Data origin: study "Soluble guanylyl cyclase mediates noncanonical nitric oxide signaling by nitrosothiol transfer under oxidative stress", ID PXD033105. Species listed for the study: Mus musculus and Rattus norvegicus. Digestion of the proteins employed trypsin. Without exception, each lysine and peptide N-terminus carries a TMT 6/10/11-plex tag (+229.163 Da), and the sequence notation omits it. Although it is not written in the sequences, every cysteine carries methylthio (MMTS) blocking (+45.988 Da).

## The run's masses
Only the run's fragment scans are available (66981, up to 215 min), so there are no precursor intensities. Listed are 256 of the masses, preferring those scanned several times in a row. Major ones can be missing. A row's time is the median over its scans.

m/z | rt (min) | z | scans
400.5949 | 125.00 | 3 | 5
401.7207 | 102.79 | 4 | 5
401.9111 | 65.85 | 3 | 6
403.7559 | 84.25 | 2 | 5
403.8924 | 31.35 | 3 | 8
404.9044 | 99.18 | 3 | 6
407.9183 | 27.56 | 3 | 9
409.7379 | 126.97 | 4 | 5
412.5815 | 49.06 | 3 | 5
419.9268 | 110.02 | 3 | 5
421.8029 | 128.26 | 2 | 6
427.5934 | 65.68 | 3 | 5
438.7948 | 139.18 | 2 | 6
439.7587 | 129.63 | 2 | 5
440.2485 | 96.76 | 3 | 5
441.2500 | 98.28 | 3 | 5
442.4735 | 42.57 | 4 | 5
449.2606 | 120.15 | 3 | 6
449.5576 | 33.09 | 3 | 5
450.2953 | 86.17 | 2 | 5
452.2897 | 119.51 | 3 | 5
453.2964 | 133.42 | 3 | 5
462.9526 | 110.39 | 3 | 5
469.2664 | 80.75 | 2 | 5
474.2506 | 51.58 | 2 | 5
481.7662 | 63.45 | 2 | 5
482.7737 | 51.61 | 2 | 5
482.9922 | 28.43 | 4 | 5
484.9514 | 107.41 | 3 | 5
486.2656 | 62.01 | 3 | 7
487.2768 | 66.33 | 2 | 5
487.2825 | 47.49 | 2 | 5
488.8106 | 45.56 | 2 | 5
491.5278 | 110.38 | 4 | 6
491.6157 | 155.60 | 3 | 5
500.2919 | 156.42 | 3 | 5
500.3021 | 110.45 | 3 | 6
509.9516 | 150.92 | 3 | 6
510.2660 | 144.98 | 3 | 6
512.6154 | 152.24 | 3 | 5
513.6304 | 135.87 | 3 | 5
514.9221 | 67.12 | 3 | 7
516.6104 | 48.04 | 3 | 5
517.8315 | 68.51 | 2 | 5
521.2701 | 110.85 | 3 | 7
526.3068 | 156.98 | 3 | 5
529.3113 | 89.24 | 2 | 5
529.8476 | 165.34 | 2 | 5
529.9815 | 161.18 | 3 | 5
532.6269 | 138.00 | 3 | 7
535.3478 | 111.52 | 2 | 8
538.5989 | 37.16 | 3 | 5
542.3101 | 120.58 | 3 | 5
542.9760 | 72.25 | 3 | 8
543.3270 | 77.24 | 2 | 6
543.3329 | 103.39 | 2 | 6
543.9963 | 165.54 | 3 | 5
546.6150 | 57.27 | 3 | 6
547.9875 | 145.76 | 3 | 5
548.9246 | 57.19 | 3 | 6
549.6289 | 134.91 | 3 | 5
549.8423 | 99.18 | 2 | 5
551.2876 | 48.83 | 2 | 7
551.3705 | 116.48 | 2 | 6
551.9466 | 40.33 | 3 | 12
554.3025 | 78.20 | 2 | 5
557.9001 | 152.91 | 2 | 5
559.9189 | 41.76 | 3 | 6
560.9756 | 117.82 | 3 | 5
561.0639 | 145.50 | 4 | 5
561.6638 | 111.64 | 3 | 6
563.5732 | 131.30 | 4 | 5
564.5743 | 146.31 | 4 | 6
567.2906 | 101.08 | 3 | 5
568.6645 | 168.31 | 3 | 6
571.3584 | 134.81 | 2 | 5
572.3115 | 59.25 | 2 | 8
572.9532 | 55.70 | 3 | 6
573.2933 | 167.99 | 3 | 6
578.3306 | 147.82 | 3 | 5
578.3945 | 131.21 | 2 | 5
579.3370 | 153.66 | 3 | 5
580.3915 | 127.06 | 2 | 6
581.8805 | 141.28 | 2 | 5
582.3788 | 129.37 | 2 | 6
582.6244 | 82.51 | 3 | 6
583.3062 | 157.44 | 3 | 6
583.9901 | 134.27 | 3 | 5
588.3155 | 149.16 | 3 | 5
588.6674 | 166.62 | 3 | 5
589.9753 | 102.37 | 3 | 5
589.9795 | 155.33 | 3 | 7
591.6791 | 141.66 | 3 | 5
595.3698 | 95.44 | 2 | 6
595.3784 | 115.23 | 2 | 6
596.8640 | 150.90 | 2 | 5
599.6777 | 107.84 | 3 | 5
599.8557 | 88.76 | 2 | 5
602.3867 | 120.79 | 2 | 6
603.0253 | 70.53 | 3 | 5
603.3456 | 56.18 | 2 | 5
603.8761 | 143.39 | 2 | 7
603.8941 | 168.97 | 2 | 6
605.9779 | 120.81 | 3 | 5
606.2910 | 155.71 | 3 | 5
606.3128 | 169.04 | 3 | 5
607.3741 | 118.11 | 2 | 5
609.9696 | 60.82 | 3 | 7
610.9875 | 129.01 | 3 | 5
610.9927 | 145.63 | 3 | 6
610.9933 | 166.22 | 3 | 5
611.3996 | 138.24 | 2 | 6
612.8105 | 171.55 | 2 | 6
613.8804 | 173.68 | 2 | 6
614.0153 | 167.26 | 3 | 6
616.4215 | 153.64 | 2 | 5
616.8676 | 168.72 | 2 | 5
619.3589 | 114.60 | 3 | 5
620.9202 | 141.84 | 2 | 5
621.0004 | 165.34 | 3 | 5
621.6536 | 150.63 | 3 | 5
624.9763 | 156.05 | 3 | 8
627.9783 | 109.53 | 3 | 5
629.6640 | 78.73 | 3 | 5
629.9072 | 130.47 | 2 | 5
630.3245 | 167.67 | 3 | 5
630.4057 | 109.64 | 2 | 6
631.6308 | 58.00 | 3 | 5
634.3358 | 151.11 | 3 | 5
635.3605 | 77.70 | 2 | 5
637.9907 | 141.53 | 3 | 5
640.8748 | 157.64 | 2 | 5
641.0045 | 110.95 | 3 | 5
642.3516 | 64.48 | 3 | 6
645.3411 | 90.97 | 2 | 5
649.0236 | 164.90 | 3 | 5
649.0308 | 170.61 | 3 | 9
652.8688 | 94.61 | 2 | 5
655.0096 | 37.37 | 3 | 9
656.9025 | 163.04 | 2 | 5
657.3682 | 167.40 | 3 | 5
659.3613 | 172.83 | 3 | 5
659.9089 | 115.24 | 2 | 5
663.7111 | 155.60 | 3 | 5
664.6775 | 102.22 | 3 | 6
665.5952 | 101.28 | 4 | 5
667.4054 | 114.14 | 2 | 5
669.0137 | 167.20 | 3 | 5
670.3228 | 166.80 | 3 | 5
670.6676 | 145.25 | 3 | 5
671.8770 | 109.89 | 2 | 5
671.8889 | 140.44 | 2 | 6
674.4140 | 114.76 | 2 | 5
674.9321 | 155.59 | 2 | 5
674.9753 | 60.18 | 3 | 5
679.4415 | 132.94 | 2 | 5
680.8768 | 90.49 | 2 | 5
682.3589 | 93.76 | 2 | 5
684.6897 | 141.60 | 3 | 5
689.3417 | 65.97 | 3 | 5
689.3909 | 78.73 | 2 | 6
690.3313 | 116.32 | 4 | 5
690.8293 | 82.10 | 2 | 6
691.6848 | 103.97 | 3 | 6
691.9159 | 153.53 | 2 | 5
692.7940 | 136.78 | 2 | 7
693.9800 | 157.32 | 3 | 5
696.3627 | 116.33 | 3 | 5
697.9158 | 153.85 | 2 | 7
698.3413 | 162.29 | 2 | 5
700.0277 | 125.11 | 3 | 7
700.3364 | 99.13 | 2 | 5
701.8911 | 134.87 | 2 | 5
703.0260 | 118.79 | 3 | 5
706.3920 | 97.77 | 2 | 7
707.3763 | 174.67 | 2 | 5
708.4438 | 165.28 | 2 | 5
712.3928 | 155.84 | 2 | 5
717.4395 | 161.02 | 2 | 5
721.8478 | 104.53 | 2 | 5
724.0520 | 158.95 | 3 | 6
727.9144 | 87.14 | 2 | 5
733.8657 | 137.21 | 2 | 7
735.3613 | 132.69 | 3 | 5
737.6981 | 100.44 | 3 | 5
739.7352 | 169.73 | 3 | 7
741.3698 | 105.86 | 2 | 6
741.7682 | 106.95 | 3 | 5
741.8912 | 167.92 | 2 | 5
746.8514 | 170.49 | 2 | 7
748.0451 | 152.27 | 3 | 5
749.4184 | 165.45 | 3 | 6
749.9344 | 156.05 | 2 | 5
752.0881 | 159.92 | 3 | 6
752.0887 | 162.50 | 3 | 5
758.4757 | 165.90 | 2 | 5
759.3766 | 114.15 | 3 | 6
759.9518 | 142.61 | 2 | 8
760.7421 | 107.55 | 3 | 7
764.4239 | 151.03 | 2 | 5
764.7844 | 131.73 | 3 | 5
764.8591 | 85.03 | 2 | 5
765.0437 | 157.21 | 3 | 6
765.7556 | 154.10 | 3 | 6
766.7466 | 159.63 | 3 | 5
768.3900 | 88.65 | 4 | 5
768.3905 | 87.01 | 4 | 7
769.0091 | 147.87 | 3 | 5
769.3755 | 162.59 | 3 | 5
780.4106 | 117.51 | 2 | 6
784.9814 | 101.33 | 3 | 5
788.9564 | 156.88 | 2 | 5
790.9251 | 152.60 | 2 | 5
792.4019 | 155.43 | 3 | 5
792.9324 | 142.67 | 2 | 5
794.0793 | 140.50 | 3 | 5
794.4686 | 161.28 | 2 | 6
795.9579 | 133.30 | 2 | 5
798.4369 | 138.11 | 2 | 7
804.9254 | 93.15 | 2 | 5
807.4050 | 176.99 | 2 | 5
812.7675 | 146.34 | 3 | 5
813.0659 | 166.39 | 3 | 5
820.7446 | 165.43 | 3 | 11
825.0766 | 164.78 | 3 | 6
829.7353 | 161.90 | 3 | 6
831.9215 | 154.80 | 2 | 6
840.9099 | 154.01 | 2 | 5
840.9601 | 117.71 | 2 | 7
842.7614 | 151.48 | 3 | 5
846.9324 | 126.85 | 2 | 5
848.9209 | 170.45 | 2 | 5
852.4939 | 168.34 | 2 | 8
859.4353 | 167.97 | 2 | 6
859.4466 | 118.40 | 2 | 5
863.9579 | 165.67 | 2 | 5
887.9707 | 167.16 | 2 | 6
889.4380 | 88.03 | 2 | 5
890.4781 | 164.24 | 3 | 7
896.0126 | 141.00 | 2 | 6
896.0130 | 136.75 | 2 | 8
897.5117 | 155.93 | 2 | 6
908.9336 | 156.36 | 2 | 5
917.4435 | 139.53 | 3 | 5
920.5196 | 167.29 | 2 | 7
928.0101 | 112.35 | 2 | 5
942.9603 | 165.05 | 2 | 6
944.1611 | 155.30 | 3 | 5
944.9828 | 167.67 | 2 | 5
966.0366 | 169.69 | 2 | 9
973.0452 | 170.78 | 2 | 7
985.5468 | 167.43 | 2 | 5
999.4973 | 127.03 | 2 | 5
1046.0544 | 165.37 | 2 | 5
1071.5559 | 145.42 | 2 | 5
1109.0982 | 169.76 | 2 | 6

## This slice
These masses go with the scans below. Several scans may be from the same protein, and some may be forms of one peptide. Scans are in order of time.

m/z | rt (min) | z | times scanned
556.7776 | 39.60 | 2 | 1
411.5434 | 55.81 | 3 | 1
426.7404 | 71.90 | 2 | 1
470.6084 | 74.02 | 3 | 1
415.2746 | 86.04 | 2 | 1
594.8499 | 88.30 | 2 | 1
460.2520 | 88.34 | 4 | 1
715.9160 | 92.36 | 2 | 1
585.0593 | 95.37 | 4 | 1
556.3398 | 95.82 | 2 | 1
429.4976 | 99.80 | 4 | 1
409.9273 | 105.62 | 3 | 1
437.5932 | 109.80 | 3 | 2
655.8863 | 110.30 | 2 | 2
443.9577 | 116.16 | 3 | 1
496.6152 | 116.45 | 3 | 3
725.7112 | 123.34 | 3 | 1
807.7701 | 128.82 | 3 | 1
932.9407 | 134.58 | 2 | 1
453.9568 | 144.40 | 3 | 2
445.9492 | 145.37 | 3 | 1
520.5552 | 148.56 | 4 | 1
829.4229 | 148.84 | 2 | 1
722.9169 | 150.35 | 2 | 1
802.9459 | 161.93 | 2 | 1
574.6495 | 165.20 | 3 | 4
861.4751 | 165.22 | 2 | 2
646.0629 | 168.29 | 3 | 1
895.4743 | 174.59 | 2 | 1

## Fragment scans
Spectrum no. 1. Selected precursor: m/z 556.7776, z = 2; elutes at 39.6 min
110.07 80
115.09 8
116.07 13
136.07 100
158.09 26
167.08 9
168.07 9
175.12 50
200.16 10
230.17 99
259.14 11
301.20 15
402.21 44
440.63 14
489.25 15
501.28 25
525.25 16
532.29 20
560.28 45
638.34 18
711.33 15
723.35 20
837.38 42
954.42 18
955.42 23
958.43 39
Peak assignments: 175.12 -> y1, 711.33 -> y6, 402.21 -> b2, 489.25 -> b3, 560.28 -> b4, 723.35 -> b5, 837.38 -> b6, 158.09 -> y1-17, 259.14 -> y2-17, 532.29 -> a4, 136.07 -> immonium Y, 230.17 -> cleaved tag
Best hit: GDSAYNTR
Confidence in the match: very high

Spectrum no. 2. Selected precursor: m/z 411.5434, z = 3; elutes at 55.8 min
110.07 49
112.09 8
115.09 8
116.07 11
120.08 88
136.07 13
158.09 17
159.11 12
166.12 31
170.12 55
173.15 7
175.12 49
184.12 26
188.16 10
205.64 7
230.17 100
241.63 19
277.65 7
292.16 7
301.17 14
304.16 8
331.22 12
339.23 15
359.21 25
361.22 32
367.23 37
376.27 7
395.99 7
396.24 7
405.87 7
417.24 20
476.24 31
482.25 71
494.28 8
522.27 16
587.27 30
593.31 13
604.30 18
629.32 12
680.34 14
Peak assignments: 175.12 -> y1, 361.22 -> y3, 476.24 -> y4, 604.30 -> y5, 367.23 -> b1, 184.12 -> b1^2, 482.25 -> b2, 241.63 -> b2^2, 629.32 -> b3, 158.09 -> y1-17, 587.27 -> y5-17, 339.23 -> a1, 405.87 -> precursor-17^3, 110.07 -> immonium H, 112.09 -> immonium R-17, 120.08 -> immonium F, 230.17 -> cleaved tag
Best hit: HDFQDSVR
Confidence in the match: very high

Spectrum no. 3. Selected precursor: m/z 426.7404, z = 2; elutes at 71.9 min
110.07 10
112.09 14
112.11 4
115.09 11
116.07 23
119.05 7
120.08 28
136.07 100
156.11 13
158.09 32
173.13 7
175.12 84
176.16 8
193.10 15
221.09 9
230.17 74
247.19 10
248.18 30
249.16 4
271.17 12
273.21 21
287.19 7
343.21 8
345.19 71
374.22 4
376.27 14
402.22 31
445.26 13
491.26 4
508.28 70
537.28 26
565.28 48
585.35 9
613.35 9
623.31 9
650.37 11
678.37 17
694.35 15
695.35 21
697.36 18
Peak assignments: no ion series assigned
Best hit: none found

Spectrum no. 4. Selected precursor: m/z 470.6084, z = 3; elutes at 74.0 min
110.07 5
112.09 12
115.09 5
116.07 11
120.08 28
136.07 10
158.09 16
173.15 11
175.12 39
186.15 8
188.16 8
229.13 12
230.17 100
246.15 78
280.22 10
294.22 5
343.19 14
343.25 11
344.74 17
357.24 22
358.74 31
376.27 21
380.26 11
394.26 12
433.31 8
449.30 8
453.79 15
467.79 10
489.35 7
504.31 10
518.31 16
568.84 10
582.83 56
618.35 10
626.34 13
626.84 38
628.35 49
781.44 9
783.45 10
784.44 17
Peak assignments: 175.12 -> y1, 246.15 -> y2, 294.22 -> b1^2, 358.74 -> b2^2, 394.26 -> b3^2, 467.79 -> b4^2, 518.31 -> b5^2, 582.83 -> b6^2, 618.35 -> b7^2, 158.09 -> y1-17, 229.13 -> y2-17, 112.09 -> immonium R-17, 120.08 -> immonium F, 230.17 -> cleaved tag
Best hit: KEAFTEAR
Confidence in the match: very high

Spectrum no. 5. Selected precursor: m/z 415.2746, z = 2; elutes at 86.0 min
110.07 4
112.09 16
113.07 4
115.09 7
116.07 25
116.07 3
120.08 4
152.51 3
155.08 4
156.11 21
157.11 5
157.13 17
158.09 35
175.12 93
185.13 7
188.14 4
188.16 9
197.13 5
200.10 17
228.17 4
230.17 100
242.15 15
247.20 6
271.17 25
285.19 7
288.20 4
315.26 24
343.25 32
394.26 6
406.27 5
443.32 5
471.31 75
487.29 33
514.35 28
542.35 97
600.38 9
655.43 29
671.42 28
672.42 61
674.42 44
Peak assignments: no ion series assigned
Best hit: unassigned

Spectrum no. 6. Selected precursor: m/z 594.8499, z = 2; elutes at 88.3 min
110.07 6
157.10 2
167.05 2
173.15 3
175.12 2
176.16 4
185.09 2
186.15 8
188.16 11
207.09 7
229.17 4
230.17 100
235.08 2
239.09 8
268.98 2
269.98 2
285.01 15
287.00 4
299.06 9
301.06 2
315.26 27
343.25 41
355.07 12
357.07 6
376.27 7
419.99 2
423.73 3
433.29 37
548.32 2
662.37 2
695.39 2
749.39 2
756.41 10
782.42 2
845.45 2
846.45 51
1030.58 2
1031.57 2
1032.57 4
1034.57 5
Peak assignments: 376.27 -> y1, 433.29 -> y2, 548.32 -> y3, 662.37 -> y5, 749.39 -> y6, 846.45 -> y7, 423.73 -> y7^2, 343.25 -> b1, 756.41 -> b6, 315.26 -> a1, 157.10 -> internal PS-28, 185.09 -> internal PS, 230.17 -> cleaved tag
Best hit: IPSGGDGK
Confidence in the match: very high

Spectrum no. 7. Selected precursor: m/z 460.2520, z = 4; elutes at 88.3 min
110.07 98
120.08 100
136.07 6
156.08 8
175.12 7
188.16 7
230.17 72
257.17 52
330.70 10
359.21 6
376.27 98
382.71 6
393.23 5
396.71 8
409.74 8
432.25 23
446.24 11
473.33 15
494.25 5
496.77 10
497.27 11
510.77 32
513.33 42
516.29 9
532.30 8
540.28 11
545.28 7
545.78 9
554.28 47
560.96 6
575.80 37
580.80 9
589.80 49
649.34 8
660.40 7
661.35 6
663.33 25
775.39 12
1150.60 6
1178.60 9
Peak assignments: 376.27 -> y1, 513.33 -> y2, 257.17 -> y2^2, 660.40 -> y3, 330.70 -> y3^2, 409.74 -> y5^2, 393.23 -> b1, 396.71 -> b5^2, 446.24 -> b6^2, 510.77 -> b7^2, 554.28 -> b8^2, 1178.60 -> b9, 589.80 -> b9^2, 663.33 -> b10^2, 532.30 -> b2-17, 661.35 -> b3-17, 775.39 -> b5-17, 545.28 -> b8-18^2, 580.80 -> b9-18^2, 1150.60 -> a9, 110.07 -> immonium H, 120.08 -> immonium F, 136.07 -> immonium Y, 230.17 -> cleaved tag, 545.78 -> b8-18^2 iso1
Best hit: YREGGVESAFHK
Confidence in the match: very high

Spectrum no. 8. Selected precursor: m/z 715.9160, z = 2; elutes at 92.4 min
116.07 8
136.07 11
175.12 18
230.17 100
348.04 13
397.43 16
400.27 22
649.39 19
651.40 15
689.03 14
Peak assignments: no ion series assigned
Best hit: not identified

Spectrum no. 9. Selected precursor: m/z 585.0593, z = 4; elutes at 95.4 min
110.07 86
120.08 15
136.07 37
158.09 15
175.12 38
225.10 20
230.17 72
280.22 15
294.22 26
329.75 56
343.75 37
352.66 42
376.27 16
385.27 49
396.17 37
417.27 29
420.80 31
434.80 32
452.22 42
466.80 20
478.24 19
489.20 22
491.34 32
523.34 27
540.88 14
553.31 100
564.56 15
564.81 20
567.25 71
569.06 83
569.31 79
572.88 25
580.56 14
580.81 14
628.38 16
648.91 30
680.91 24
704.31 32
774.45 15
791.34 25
Peak assignments: 175.12 -> y1, 452.22 -> y3, 567.25 -> y4, 704.31 -> y5, 352.66 -> y5^2, 791.34 -> y6, 396.17 -> y6^2, 489.20 -> y8^2, 294.22 -> b1^2, 343.75 -> b2^2, 417.27 -> b3^2, 466.80 -> b4^2, 523.34 -> b5^2, 572.88 -> b6^2, 680.91 -> b8^2, 158.09 -> y1-17, 569.06 -> precursor-64^4, 580.56 -> precursor-18^4, 580.81 -> precursor-17^4, 225.10 -> internal SH, 110.07 -> immonium H, 136.07 -> immonium Y, 230.17 -> cleaved tag, 569.31 -> precursor-64^4 iso1
Best hit: KVM(+15.99)VIVTDGESHDNYR
Confidence in the match: very high

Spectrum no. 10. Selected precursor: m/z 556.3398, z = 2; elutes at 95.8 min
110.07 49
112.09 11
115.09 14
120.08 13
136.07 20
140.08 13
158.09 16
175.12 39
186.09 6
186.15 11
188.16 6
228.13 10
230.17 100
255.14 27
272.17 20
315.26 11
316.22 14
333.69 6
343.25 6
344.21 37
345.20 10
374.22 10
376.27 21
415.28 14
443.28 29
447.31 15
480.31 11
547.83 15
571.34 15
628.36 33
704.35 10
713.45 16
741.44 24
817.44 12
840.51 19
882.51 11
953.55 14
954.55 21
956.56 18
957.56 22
Peak assignments: 175.12 -> y1, 272.17 -> y2, 344.21 -> b1, 443.28 -> b2, 571.34 -> b3, 628.36 -> b4, 741.44 -> b5, 840.51 -> b6, 158.09 -> y1-17, 255.14 -> y2-17, 316.22 -> a1, 415.28 -> a2, 713.45 -> a5, 547.83 -> precursor-17^2, 112.09 -> immonium R-17, 230.17 -> cleaved tag
Best hit: NVQGIVPR
Confidence in the match: very high

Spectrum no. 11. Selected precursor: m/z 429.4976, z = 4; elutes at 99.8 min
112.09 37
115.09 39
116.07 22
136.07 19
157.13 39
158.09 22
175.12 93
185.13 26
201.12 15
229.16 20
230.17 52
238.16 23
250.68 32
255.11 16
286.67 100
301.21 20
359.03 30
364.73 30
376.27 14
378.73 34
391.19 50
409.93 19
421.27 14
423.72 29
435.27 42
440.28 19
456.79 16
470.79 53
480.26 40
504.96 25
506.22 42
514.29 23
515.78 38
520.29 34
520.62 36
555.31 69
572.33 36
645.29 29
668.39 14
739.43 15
Peak assignments: 175.12 -> y1, 391.19 -> y3, 506.22 -> y4, 423.72 -> y7^2, 480.26 -> y8^2, 515.78 -> y9^2, 301.21 -> b1, 229.16 -> b2^2, 572.33 -> b3, 286.67 -> b3^2, 378.73 -> b5^2, 435.27 -> b6^2, 470.79 -> b7^2, 514.29 -> b12^3, 158.09 -> y1-17, 645.29 -> y5-17, 440.28 -> b2-17, 555.31 -> b3-17, 668.39 -> b4-17, 739.43 -> b5-17, 157.13 -> internal LA-28, 185.13 -> internal LA, 112.09 -> immonium R-17, 230.17 -> cleaved tag
Best hit: ARDLALAIRDSER
Confidence in the match: very high

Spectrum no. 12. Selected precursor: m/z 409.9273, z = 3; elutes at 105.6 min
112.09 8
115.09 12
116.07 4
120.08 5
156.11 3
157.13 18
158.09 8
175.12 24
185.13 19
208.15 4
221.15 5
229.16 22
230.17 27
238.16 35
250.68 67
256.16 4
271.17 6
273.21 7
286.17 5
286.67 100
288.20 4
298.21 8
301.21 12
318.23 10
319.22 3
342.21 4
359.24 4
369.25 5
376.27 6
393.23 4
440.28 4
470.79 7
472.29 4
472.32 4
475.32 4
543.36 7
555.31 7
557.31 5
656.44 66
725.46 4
Compared with scan 11, the neutral mass is about 487.20 Da lighter. The peaks in common include that scan's b1, b2^2, b3^2, b7^2 and y1.
Peak assignments: 175.12 -> y1, 288.20 -> y2, 359.24 -> y3, 472.32 -> y4, 543.36 -> y5, 656.44 -> y6, 301.21 -> b1, 229.16 -> b2^2, 286.67 -> b3^2, 470.79 -> b7^2, 158.09 -> y1-17, 271.17 -> y2-17, 342.21 -> y3-17, 440.28 -> b2-17, 555.31 -> b3-17, 273.21 -> a1, 157.13 -> internal LA-28, 185.13 -> internal LA, 256.16 -> internal ALA, 298.21 -> internal LAL, 369.25 -> internal LALA, 112.09 -> immonium R-17, 230.17 -> cleaved tag
Best hit: ARDLALAIR
Confidence in the match: very high

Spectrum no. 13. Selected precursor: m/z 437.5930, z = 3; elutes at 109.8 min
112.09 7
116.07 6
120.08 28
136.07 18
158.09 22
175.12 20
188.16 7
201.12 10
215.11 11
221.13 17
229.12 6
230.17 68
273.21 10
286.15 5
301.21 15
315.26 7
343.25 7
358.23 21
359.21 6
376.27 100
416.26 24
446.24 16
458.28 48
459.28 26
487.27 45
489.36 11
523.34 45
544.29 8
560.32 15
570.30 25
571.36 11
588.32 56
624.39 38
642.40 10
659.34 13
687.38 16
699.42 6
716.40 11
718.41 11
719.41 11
Peak assignments: 376.27 -> y1, 523.34 -> y2, 624.39 -> y3, 301.21 -> b1, 358.23 -> b2, 487.27 -> b3, 588.32 -> b4, 687.38 -> b5, 570.30 -> b4-18, 273.21 -> a1, 459.28 -> a3, 560.32 -> a4, 201.12 -> internal TV, 120.08 -> immonium F, 230.17 -> cleaved tag
Best hit: AGETVTFK
Confidence in the match: very high

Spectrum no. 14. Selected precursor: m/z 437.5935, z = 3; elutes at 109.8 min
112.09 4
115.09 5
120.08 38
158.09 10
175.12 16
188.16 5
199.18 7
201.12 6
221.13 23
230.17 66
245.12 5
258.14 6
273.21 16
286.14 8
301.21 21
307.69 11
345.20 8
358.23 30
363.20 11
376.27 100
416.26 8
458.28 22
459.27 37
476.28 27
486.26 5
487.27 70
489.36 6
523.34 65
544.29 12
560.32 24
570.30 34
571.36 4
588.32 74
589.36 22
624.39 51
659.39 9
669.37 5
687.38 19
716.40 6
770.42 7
Same precursor as scan 13 and at about the same time. The peaks in common include that scan's b1, b2, b3, b4, b5, y1, y2 and y3.
Peak assignments: 376.27 -> y1, 523.34 -> y2, 624.39 -> y3, 301.21 -> b1, 358.23 -> b2, 487.27 -> b3, 588.32 -> b4, 687.38 -> b5, 570.30 -> b4-18, 669.37 -> b5-18, 770.42 -> b6-18, 273.21 -> a1, 459.27 -> a3, 560.32 -> a4, 659.39 -> a5, 201.12 -> internal TV, 120.08 -> immonium F, 230.17 -> cleaved tag
Best hit: AGETVTFK
Confidence in the match: very high

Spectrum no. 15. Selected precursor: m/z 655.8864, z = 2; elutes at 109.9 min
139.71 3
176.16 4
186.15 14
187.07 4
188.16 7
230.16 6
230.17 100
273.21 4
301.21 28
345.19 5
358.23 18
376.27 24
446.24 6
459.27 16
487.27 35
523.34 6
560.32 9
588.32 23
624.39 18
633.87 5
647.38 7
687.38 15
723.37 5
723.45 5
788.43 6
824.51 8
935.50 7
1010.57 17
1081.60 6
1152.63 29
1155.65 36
Same neutral mass as scan 14, at another charge and at about the same time. Recurring here: that scan's b1, b2, b3, b4, b5, y1, y2 and y3.
Peak assignments: 376.27 -> y1, 523.34 -> y2, 624.39 -> y3, 723.45 -> y4, 824.51 -> y5, 1010.57 -> y7, 301.21 -> b1, 358.23 -> b2, 487.27 -> b3, 588.32 -> b4, 687.38 -> b5, 788.43 -> b6, 935.50 -> b7, 273.21 -> a1, 459.27 -> a3, 560.32 -> a4, 187.07 -> internal GE, 230.17 -> cleaved tag
Best hit: AGETVTFK
Confidence in the match: very high

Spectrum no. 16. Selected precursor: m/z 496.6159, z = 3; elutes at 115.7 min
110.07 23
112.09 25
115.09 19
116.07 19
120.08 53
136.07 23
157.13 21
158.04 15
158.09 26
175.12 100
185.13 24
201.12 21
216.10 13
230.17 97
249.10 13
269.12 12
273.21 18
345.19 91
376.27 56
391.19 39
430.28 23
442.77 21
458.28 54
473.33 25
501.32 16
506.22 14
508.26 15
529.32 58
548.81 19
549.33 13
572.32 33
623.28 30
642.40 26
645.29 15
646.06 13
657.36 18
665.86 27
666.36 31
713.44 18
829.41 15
Against scan 11, this peptide measures about 227.14 Da lighter. Recurring here: that scan's y1, y3 and y4. Moved by the same mass: that scan's b3 to 345.19 (b1 here).
Peak assignments: 175.12 -> y1, 391.19 -> y3, 506.22 -> y4, 572.32 -> y10^2, 345.19 -> b1, 458.28 -> b2, 529.32 -> b3, 642.40 -> b4, 713.44 -> b5, 549.33 -> b8^2, 657.36 -> b10^2, 158.09 -> y1-17, 645.29 -> y5-17, 829.41 -> y7-17, 430.28 -> a2, 501.32 -> a3, 157.13 -> internal LA-28, 185.13 -> internal LA, 112.09 -> immonium R-17, 230.17 -> cleaved tag
Best hit: DLALAIRDSER
Confidence in the match: very high

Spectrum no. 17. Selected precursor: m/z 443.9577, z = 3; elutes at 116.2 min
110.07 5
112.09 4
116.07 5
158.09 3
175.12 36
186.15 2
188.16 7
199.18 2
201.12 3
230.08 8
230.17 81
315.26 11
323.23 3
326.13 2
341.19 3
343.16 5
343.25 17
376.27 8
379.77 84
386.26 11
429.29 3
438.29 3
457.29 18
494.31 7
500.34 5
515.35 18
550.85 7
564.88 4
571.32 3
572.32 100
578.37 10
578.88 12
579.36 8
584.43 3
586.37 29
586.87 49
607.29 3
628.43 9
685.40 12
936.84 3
Peak assignments: 175.12 -> y1, 323.23 -> y3^2, 379.77 -> y4^2, 494.31 -> y6^2, 343.25 -> b1, 457.29 -> b2, 572.32 -> b3, 685.40 -> b4, 578.37 -> b6^2, 158.09 -> y1-17, 515.35 -> y2-17, 628.43 -> y3-17, 315.26 -> a1, 438.29 -> precursor-17^3, 230.08 -> internal ND, 343.16 -> internal NDL, 584.43 -> internal LIK, 112.09 -> immonium R-17, 230.17 -> cleaved tag, 578.88 -> b6^2 iso1
Best hit: LNDLIKR
Confidence in the match: low
Alternative assignments: LNDLLKR, low
Leucine and isoleucine cannot be told apart here.

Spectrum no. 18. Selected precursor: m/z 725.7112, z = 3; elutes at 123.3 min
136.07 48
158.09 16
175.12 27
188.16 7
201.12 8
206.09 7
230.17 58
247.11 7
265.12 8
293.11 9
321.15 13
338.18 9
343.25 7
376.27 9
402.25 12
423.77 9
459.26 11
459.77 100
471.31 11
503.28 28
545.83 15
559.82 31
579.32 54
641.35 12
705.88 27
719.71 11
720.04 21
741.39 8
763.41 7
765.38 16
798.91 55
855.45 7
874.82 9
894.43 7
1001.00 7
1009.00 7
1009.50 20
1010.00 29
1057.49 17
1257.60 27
Peak assignments: 175.12 -> y1, 338.18 -> y2, 579.32 -> y4, 765.38 -> y6, 894.43 -> y7, 1057.49 -> y8, 1257.60 -> y10, 402.25 -> b3^2, 459.77 -> b4^2, 503.28 -> b5^2, 559.82 -> b6^2, 641.35 -> b7^2, 705.88 -> b8^2, 741.39 -> b9^2, 798.91 -> b10^2, 855.45 -> b11^2, 158.09 -> y1-17, 321.15 -> y2-17, 719.71 -> precursor-18^3, 720.04 -> precursor-17^3, 201.12 -> internal SI, 265.12 -> internal YE-28, 293.11 -> internal YE, 136.07 -> immonium Y, 230.17 -> cleaved tag
Best hit: SKEDSIYEADLQYR
Confidence in the match: very high

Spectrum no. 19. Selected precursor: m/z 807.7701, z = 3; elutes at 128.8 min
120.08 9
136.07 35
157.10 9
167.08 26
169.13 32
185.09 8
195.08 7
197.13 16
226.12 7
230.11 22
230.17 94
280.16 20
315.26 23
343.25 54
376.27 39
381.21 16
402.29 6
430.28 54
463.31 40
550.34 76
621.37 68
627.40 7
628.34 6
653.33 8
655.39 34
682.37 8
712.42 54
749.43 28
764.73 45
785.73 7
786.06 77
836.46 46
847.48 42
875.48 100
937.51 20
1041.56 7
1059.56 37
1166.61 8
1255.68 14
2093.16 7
Peak assignments: 376.27 -> y1, 463.31 -> y2, 550.34 -> y3, 621.37 -> y4, 749.43 -> y5, 836.46 -> y6, 937.51 -> y7, 1166.61 -> y9, 343.25 -> b1, 430.28 -> b2, 655.39 -> b4, 712.42 -> b5, 875.48 -> b6, 1059.56 -> b8, 1255.68 -> b10, 1041.56 -> b8-18, 315.26 -> a1, 402.29 -> a2, 627.40 -> a4, 847.48 -> a6, 157.10 -> internal SP-28, 167.08 -> internal SP-18, 169.13 -> internal PV-28, 185.09 -> internal SP, 197.13 -> internal PV, 226.12 -> internal PQ, 230.11 -> internal TQ, 381.21 -> internal PSPV, 136.07 -> immonium Y, 230.17 -> cleaved tag
Best hit: LSPQGYPSPVTQTSQASSK
Confidence in the match: very high

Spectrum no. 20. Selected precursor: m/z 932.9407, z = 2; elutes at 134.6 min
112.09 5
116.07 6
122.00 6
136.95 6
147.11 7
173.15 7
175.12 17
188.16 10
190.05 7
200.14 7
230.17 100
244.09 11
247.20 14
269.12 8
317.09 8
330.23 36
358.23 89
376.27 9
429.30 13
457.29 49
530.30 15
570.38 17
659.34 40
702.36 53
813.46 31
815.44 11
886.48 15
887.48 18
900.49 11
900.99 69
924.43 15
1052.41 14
Peak assignments: 175.12 -> y1, 530.30 -> y4, 659.34 -> y5, 1052.41 -> y8, 358.23 -> b1, 457.29 -> b2, 570.38 -> b3, 813.46 -> b5, 330.23 -> a1, 429.30 -> a2, 924.43 -> precursor-17^2, 244.09 -> internal QD, 112.09 -> immonium R-17, 230.17 -> cleaved tag
Best hit: QVIQDCEDENIQR
Confidence in the match: high

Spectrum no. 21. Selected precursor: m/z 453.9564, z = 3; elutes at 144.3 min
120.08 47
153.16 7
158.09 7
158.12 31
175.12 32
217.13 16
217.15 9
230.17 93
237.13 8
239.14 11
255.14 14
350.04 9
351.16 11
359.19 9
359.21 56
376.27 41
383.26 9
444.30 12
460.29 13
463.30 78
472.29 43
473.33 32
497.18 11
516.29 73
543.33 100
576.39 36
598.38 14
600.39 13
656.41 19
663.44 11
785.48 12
Peak assignments: 376.27 -> y1, 463.30 -> y2, 576.39 -> y3, 359.21 -> b1, 472.29 -> b2, 543.33 -> b3, 656.41 -> b4, 444.30 -> a2, 230.17 -> cleaved tag
Best hit: ELAIQISK
Confidence in the match: very high

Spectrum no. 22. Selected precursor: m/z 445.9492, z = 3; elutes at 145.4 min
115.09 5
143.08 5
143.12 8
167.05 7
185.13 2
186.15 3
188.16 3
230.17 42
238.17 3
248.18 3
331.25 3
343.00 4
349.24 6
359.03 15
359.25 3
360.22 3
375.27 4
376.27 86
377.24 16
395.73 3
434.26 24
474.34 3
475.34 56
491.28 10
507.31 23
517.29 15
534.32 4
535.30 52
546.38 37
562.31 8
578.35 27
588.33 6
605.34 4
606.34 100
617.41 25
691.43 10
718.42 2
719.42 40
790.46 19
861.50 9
Peak assignments: 376.27 -> y1, 475.34 -> y2, 238.17 -> y2^2, 546.38 -> y3, 617.41 -> y4, 377.24 -> b1, 434.26 -> b2, 535.30 -> b3, 606.34 -> b4, 719.42 -> b5, 790.46 -> b6, 861.50 -> b7, 359.25 -> y1-17, 517.29 -> b3-18, 588.33 -> b4-18, 349.24 -> a1, 507.31 -> a3, 578.35 -> a4, 691.43 -> a5, 115.09 -> internal AA-28, 143.08 -> internal AA, 185.13 -> internal AI, 230.17 -> cleaved tag
Best hit: FGTAIAAVK
Confidence in the match: very high

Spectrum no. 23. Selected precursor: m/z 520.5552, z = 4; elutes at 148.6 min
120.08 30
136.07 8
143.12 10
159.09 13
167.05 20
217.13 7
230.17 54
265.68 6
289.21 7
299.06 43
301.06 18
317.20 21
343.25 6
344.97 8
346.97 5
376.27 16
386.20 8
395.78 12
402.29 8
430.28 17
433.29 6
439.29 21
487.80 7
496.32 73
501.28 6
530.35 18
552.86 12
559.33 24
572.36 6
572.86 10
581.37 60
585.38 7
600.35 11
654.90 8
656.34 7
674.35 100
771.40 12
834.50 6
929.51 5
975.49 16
Peak assignments: 376.27 -> y1, 395.78 -> y3^2, 439.29 -> y4^2, 496.32 -> y5^2, 552.86 -> y6^2, 581.37 -> y7^2, 654.90 -> y8^2, 317.20 -> b1, 430.28 -> b2, 559.33 -> b3, 674.35 -> b4, 771.40 -> b5, 975.49 -> b7, 487.80 -> y5-17^2, 572.36 -> y7-18^2, 572.86 -> y7-17^2, 656.34 -> b4-18, 289.21 -> a1, 402.29 -> a2, 120.08 -> immonium F, 230.17 -> cleaved tag
Best hit: SLEDPFGINSGKK
Confidence in the match: very high

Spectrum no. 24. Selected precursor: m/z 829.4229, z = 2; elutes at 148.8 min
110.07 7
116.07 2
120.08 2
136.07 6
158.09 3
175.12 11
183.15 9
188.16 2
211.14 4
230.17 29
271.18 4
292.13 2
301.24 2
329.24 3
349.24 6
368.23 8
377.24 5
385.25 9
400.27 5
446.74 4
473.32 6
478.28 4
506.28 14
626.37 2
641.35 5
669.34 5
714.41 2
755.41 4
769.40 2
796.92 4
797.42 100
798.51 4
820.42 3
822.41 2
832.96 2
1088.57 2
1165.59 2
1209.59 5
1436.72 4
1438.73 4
Peak assignments: 175.12 -> y1, 385.25 -> y3, 714.41 -> y6, 377.24 -> b1, 506.28 -> b2, 669.34 -> b3, 158.09 -> y1-17, 271.18 -> y2-17, 368.23 -> y3-17, 1088.57 -> y9-64, 1209.59 -> b8-64, 349.24 -> a1, 478.28 -> a2, 641.35 -> a3, 797.42 -> precursor-64^2, 820.42 -> precursor-18^2, 120.08 -> immonium F, 136.07 -> immonium Y, 230.17 -> cleaved tag
Best hit: FEYQM(+15.99)SLEPIR
Confidence in the match: very high

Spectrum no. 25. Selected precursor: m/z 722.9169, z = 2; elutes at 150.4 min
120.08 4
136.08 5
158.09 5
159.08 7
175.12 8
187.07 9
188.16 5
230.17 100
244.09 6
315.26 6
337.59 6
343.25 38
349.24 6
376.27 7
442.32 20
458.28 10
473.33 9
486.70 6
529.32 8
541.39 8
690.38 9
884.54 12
Peak assignments: no ion series assigned
Best hit: no reliable match

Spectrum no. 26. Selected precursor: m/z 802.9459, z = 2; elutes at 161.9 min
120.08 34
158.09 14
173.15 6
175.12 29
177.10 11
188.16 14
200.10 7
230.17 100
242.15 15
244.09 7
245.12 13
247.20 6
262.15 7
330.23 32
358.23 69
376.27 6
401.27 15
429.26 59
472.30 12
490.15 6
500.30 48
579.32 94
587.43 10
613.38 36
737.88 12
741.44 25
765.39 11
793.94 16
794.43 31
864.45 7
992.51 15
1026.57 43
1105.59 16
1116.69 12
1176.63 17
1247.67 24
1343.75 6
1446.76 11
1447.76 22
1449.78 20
Peak assignments: 175.12 -> y1, 262.15 -> y2, 579.32 -> y5, 765.39 -> y7, 864.45 -> y8, 992.51 -> y9, 1105.59 -> y10, 1176.63 -> y11, 1247.67 -> y12, 358.23 -> b1, 429.26 -> b2, 500.30 -> b3, 613.38 -> b4, 741.44 -> b5, 1026.57 -> b8, 1343.75 -> b11, 158.09 -> y1-17, 245.12 -> y2-17, 330.23 -> a1, 401.27 -> a2, 472.30 -> a3, 793.94 -> precursor-18^2, 794.43 -> precursor-17^2, 242.15 -> internal LQ, 244.09 -> internal ADG, 120.08 -> immonium F, 230.17 -> cleaved tag
Best hit: QAALQVADGFISR
Confidence in the match: very high

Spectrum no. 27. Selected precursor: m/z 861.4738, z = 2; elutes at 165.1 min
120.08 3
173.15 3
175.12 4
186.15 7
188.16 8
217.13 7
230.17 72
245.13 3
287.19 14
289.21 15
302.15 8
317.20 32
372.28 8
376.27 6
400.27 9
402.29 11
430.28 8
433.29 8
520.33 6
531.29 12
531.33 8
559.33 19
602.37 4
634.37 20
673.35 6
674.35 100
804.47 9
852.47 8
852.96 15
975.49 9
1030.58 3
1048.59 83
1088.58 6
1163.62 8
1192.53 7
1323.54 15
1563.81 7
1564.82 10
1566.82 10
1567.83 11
Relative to scan 23, this peptide measures about 357.26 Da lighter. Recurring here: scan 23's b1, b2, b3, b4, b7 and y1.
Peak assignments: 376.27 -> y1, 433.29 -> y2, 520.33 -> y3, 634.37 -> y4, 804.47 -> y6, 1048.59 -> y8, 1163.62 -> y9, 317.20 -> b1, 430.28 -> b2, 559.33 -> b3, 674.35 -> b4, 975.49 -> b7, 1088.58 -> b8, 1030.58 -> y8-18, 289.21 -> a1, 402.29 -> a2, 531.33 -> a3, 852.47 -> precursor-18^2, 852.96 -> precursor-17^2, 217.13 -> internal PF-28, 245.13 -> internal PF, 302.15 -> internal PFG, 120.08 -> immonium F, 230.17 -> cleaved tag
Best hit: SLEDPFGINSGK
Confidence in the match: very high

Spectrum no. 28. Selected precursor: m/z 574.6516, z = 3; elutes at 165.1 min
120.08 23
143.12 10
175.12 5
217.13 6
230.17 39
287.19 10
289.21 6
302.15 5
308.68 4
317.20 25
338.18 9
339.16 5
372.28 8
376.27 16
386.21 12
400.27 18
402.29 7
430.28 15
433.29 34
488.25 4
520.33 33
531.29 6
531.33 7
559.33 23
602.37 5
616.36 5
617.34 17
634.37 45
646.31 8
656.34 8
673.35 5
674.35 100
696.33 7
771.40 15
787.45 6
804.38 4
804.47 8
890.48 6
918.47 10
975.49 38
Same neutral mass as scan 27, at another charge and at about the same time. The peaks in common include scan 27's b3, b4, b7, y1, y2, y3, y4 and y6.
Peak assignments: 376.27 -> y1, 433.29 -> y2, 520.33 -> y3, 634.37 -> y4, 804.47 -> y6, 317.20 -> b1, 430.28 -> b2, 559.33 -> b3, 674.35 -> b4, 771.40 -> b5, 918.47 -> b6, 975.49 -> b7, 616.36 -> y4-18, 617.34 -> y4-17, 308.68 -> y4-18^2, 787.45 -> y6-17, 656.34 -> b4-18, 289.21 -> a1, 402.29 -> a2, 531.33 -> a3, 890.48 -> a6, 302.15 -> internal PFG, 120.08 -> immonium F, 230.17 -> cleaved tag
Best hit: SLEDPFGINSGK
Confidence in the match: very high

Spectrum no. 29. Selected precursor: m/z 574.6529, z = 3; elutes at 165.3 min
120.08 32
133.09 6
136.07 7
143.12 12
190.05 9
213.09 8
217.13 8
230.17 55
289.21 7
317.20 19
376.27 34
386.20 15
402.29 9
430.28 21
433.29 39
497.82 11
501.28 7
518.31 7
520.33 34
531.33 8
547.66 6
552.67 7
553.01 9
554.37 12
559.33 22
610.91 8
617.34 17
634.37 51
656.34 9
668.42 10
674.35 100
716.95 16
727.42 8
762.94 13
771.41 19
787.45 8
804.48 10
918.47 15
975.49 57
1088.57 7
Same neutral mass as scan 27, at another charge and at about the same time. Shared peaks include scan 27's b4, b7, b8, y1, y2, y3, y4 and y6.
Peak assignments: 376.27 -> y1, 433.29 -> y2, 520.33 -> y3, 634.37 -> y4, 804.48 -> y6, 317.20 -> b1, 430.28 -> b2, 559.33 -> b3, 674.35 -> b4, 771.41 -> b5, 918.47 -> b6, 975.49 -> b7, 1088.57 -> b8, 617.34 -> y4-17, 787.45 -> y6-17, 656.34 -> b4-18, 289.21 -> a1, 402.29 -> a2, 531.33 -> a3, 213.09 -> internal DP, 120.08 -> immonium F, 230.17 -> cleaved tag
Best hit: SLEDPFGINSGK
Confidence in the match: very high

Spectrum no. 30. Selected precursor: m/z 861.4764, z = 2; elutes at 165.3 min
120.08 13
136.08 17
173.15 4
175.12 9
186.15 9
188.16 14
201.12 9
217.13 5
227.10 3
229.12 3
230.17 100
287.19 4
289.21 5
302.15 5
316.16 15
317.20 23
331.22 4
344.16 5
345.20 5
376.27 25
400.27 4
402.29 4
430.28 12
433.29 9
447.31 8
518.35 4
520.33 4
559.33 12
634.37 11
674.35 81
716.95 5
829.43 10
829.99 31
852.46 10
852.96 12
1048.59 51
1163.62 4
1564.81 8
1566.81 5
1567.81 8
Same neutral mass as scan 29, in a different charge state and at about the same time. Recurring here: scan 29's b1, b2, b3, b4, y1, y2, y3 and y4.
Peak assignments: 376.27 -> y1, 433.29 -> y2, 520.33 -> y3, 634.37 -> y4, 1048.59 -> y8, 1163.62 -> y9, 317.20 -> b1, 430.28 -> b2, 559.33 -> b3, 674.35 -> b4, 289.21 -> a1, 402.29 -> a2, 852.46 -> precursor-18^2, 852.96 -> precursor-17^2, 302.15 -> internal PFG, 120.08 -> immonium F, 230.17 -> cleaved tag
Best hit: SLEDPFGINSGK
Confidence in the match: very high

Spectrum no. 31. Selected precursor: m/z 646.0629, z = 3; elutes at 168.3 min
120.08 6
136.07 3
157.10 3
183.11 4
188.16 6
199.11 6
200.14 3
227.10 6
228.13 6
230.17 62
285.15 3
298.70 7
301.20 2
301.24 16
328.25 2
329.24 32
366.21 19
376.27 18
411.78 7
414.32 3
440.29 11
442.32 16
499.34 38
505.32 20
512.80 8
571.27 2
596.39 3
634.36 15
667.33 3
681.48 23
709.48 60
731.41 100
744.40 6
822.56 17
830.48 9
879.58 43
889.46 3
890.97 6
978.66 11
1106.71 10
Peak assignments: 376.27 -> y1, 505.32 -> y2, 634.36 -> y3, 731.41 -> y4, 366.21 -> y4^2, 830.48 -> y5, 329.24 -> b1, 442.32 -> b2, 499.34 -> b3, 596.39 -> b4, 709.48 -> b5, 822.56 -> b6, 879.58 -> b7, 978.66 -> b8, 1106.71 -> b9, 301.24 -> a1, 414.32 -> a2, 681.48 -> a5, 157.10 -> internal GV, 199.11 -> internal PE-28, 200.14 -> internal VQ-28, 227.10 -> internal PE, 228.13 -> internal VQ, 285.15 -> internal GVQ, 230.17 -> cleaved tag
Best hit: VLGPLIGVQVPEEK
Confidence in the match: very high

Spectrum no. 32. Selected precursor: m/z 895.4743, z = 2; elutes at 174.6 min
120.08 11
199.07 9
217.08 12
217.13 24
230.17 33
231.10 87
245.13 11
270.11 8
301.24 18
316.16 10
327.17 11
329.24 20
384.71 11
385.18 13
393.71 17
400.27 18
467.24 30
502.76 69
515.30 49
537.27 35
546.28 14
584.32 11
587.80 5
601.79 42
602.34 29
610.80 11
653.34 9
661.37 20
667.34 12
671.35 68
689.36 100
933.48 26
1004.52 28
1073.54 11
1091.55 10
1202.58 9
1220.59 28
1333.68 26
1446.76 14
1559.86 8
Peak assignments: 231.10 -> y2, 329.24 -> b1, 400.27 -> b2, 515.30 -> b3, 602.34 -> b4, 689.36 -> b5, 933.48 -> b7, 1004.52 -> b8, 1091.55 -> b9, 1220.59 -> b10, 1333.68 -> b11, 1446.76 -> b12, 1559.86 -> b13, 584.32 -> b4-18, 671.35 -> b5-18, 1073.54 -> b9-18, 1202.58 -> b10-18, 301.24 -> a1, 661.37 -> a5, 199.07 -> internal SE-18, 217.08 -> internal SE, 217.13 -> internal PF-28, 245.13 -> internal PF, 316.16 -> internal PFA, 120.08 -> immonium F, 230.17 -> cleaved tag
Best hit: VADSSPFASELLIPD
Confidence in the match: very high

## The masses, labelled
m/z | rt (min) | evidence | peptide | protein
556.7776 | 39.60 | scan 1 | GDSAYNTR | Itga1
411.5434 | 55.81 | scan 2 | HDFQDSVR | Itga1
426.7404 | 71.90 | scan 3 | not assigned | -
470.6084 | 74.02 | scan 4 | KEAFTEAR | Itga1
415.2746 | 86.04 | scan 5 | not assigned | -
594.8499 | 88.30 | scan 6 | IPSGGDGK | Itga1
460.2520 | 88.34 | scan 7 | YREGGVESAFHK | Capg
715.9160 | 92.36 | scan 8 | not assigned | -
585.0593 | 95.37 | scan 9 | KVM(+15.99)VIVTDGESHDNYR | Itga1
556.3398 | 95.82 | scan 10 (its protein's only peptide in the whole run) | NVQGIVPR | Sgms1 (rests on one peptide)
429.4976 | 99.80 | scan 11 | ARDLALAIRDSER | Capg
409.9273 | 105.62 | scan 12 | ARDLALAIR | Capg
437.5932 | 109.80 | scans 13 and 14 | AGETVTFK | Itga1
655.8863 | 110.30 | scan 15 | AGETVTFK | Itga1
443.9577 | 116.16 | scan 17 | LNDLIKR (I or L uncertain) | Itga1 (or a close relative)
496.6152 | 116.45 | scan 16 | DLALAIRDSER | Capg
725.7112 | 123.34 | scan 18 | SKEDSIYEADLQYR | Itga1
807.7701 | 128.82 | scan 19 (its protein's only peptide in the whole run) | LSPQGYPSPVTQTSQASSK | Gata4 (rests on one peptide)
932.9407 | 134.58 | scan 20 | QVIQDCEDENIQR | Itga1
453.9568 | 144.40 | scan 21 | ELAIQISK | Itga1
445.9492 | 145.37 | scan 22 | FGTAIAAVK | Itga1
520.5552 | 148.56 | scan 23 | SLEDPFGINSGKK | Itga1
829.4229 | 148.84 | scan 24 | FEYQM(+15.99)SLEPIR | Itga1
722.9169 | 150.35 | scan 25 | not assigned | -
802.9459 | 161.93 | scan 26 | QAALQVADGFISR | Capg
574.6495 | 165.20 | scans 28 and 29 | SLEDPFGINSGK | Itga1
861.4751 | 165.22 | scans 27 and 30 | SLEDPFGINSGK | Itga1
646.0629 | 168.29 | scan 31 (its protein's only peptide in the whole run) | VLGPLIGVQVPEEK | Gstt2 (rests on one peptide)
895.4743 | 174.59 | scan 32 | VADSSPFASELLIPD | Capg

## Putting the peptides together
- Scans 1, 2, 4, 6, 9, 13, 14, 15, 17, 18, 20, 21, 22, 23, 24, 27, 28, 29 and 30: 14 peptides of Integrin alpha-1 (Itga1, P18614, Rattus norvegicus). These scans cover residues 193-199, 259-266, 274-289, 292-304, 535-545, 570-578, 620-627, 709-722, 766-773, 848-855, 894-901, 1033-1045 and 1127-1134 of its 1180 residues. 1 of the peptides could also come from a close relative.
- Scans 7, 11, 12, 16, 26 and 32: 6 peptides of Macrophage-capping protein (Capg, Q6AYC4, Rattus norvegicus). These scans cover residues 116-127, 191-203, 267-281 and 308-320 of its 349 residues.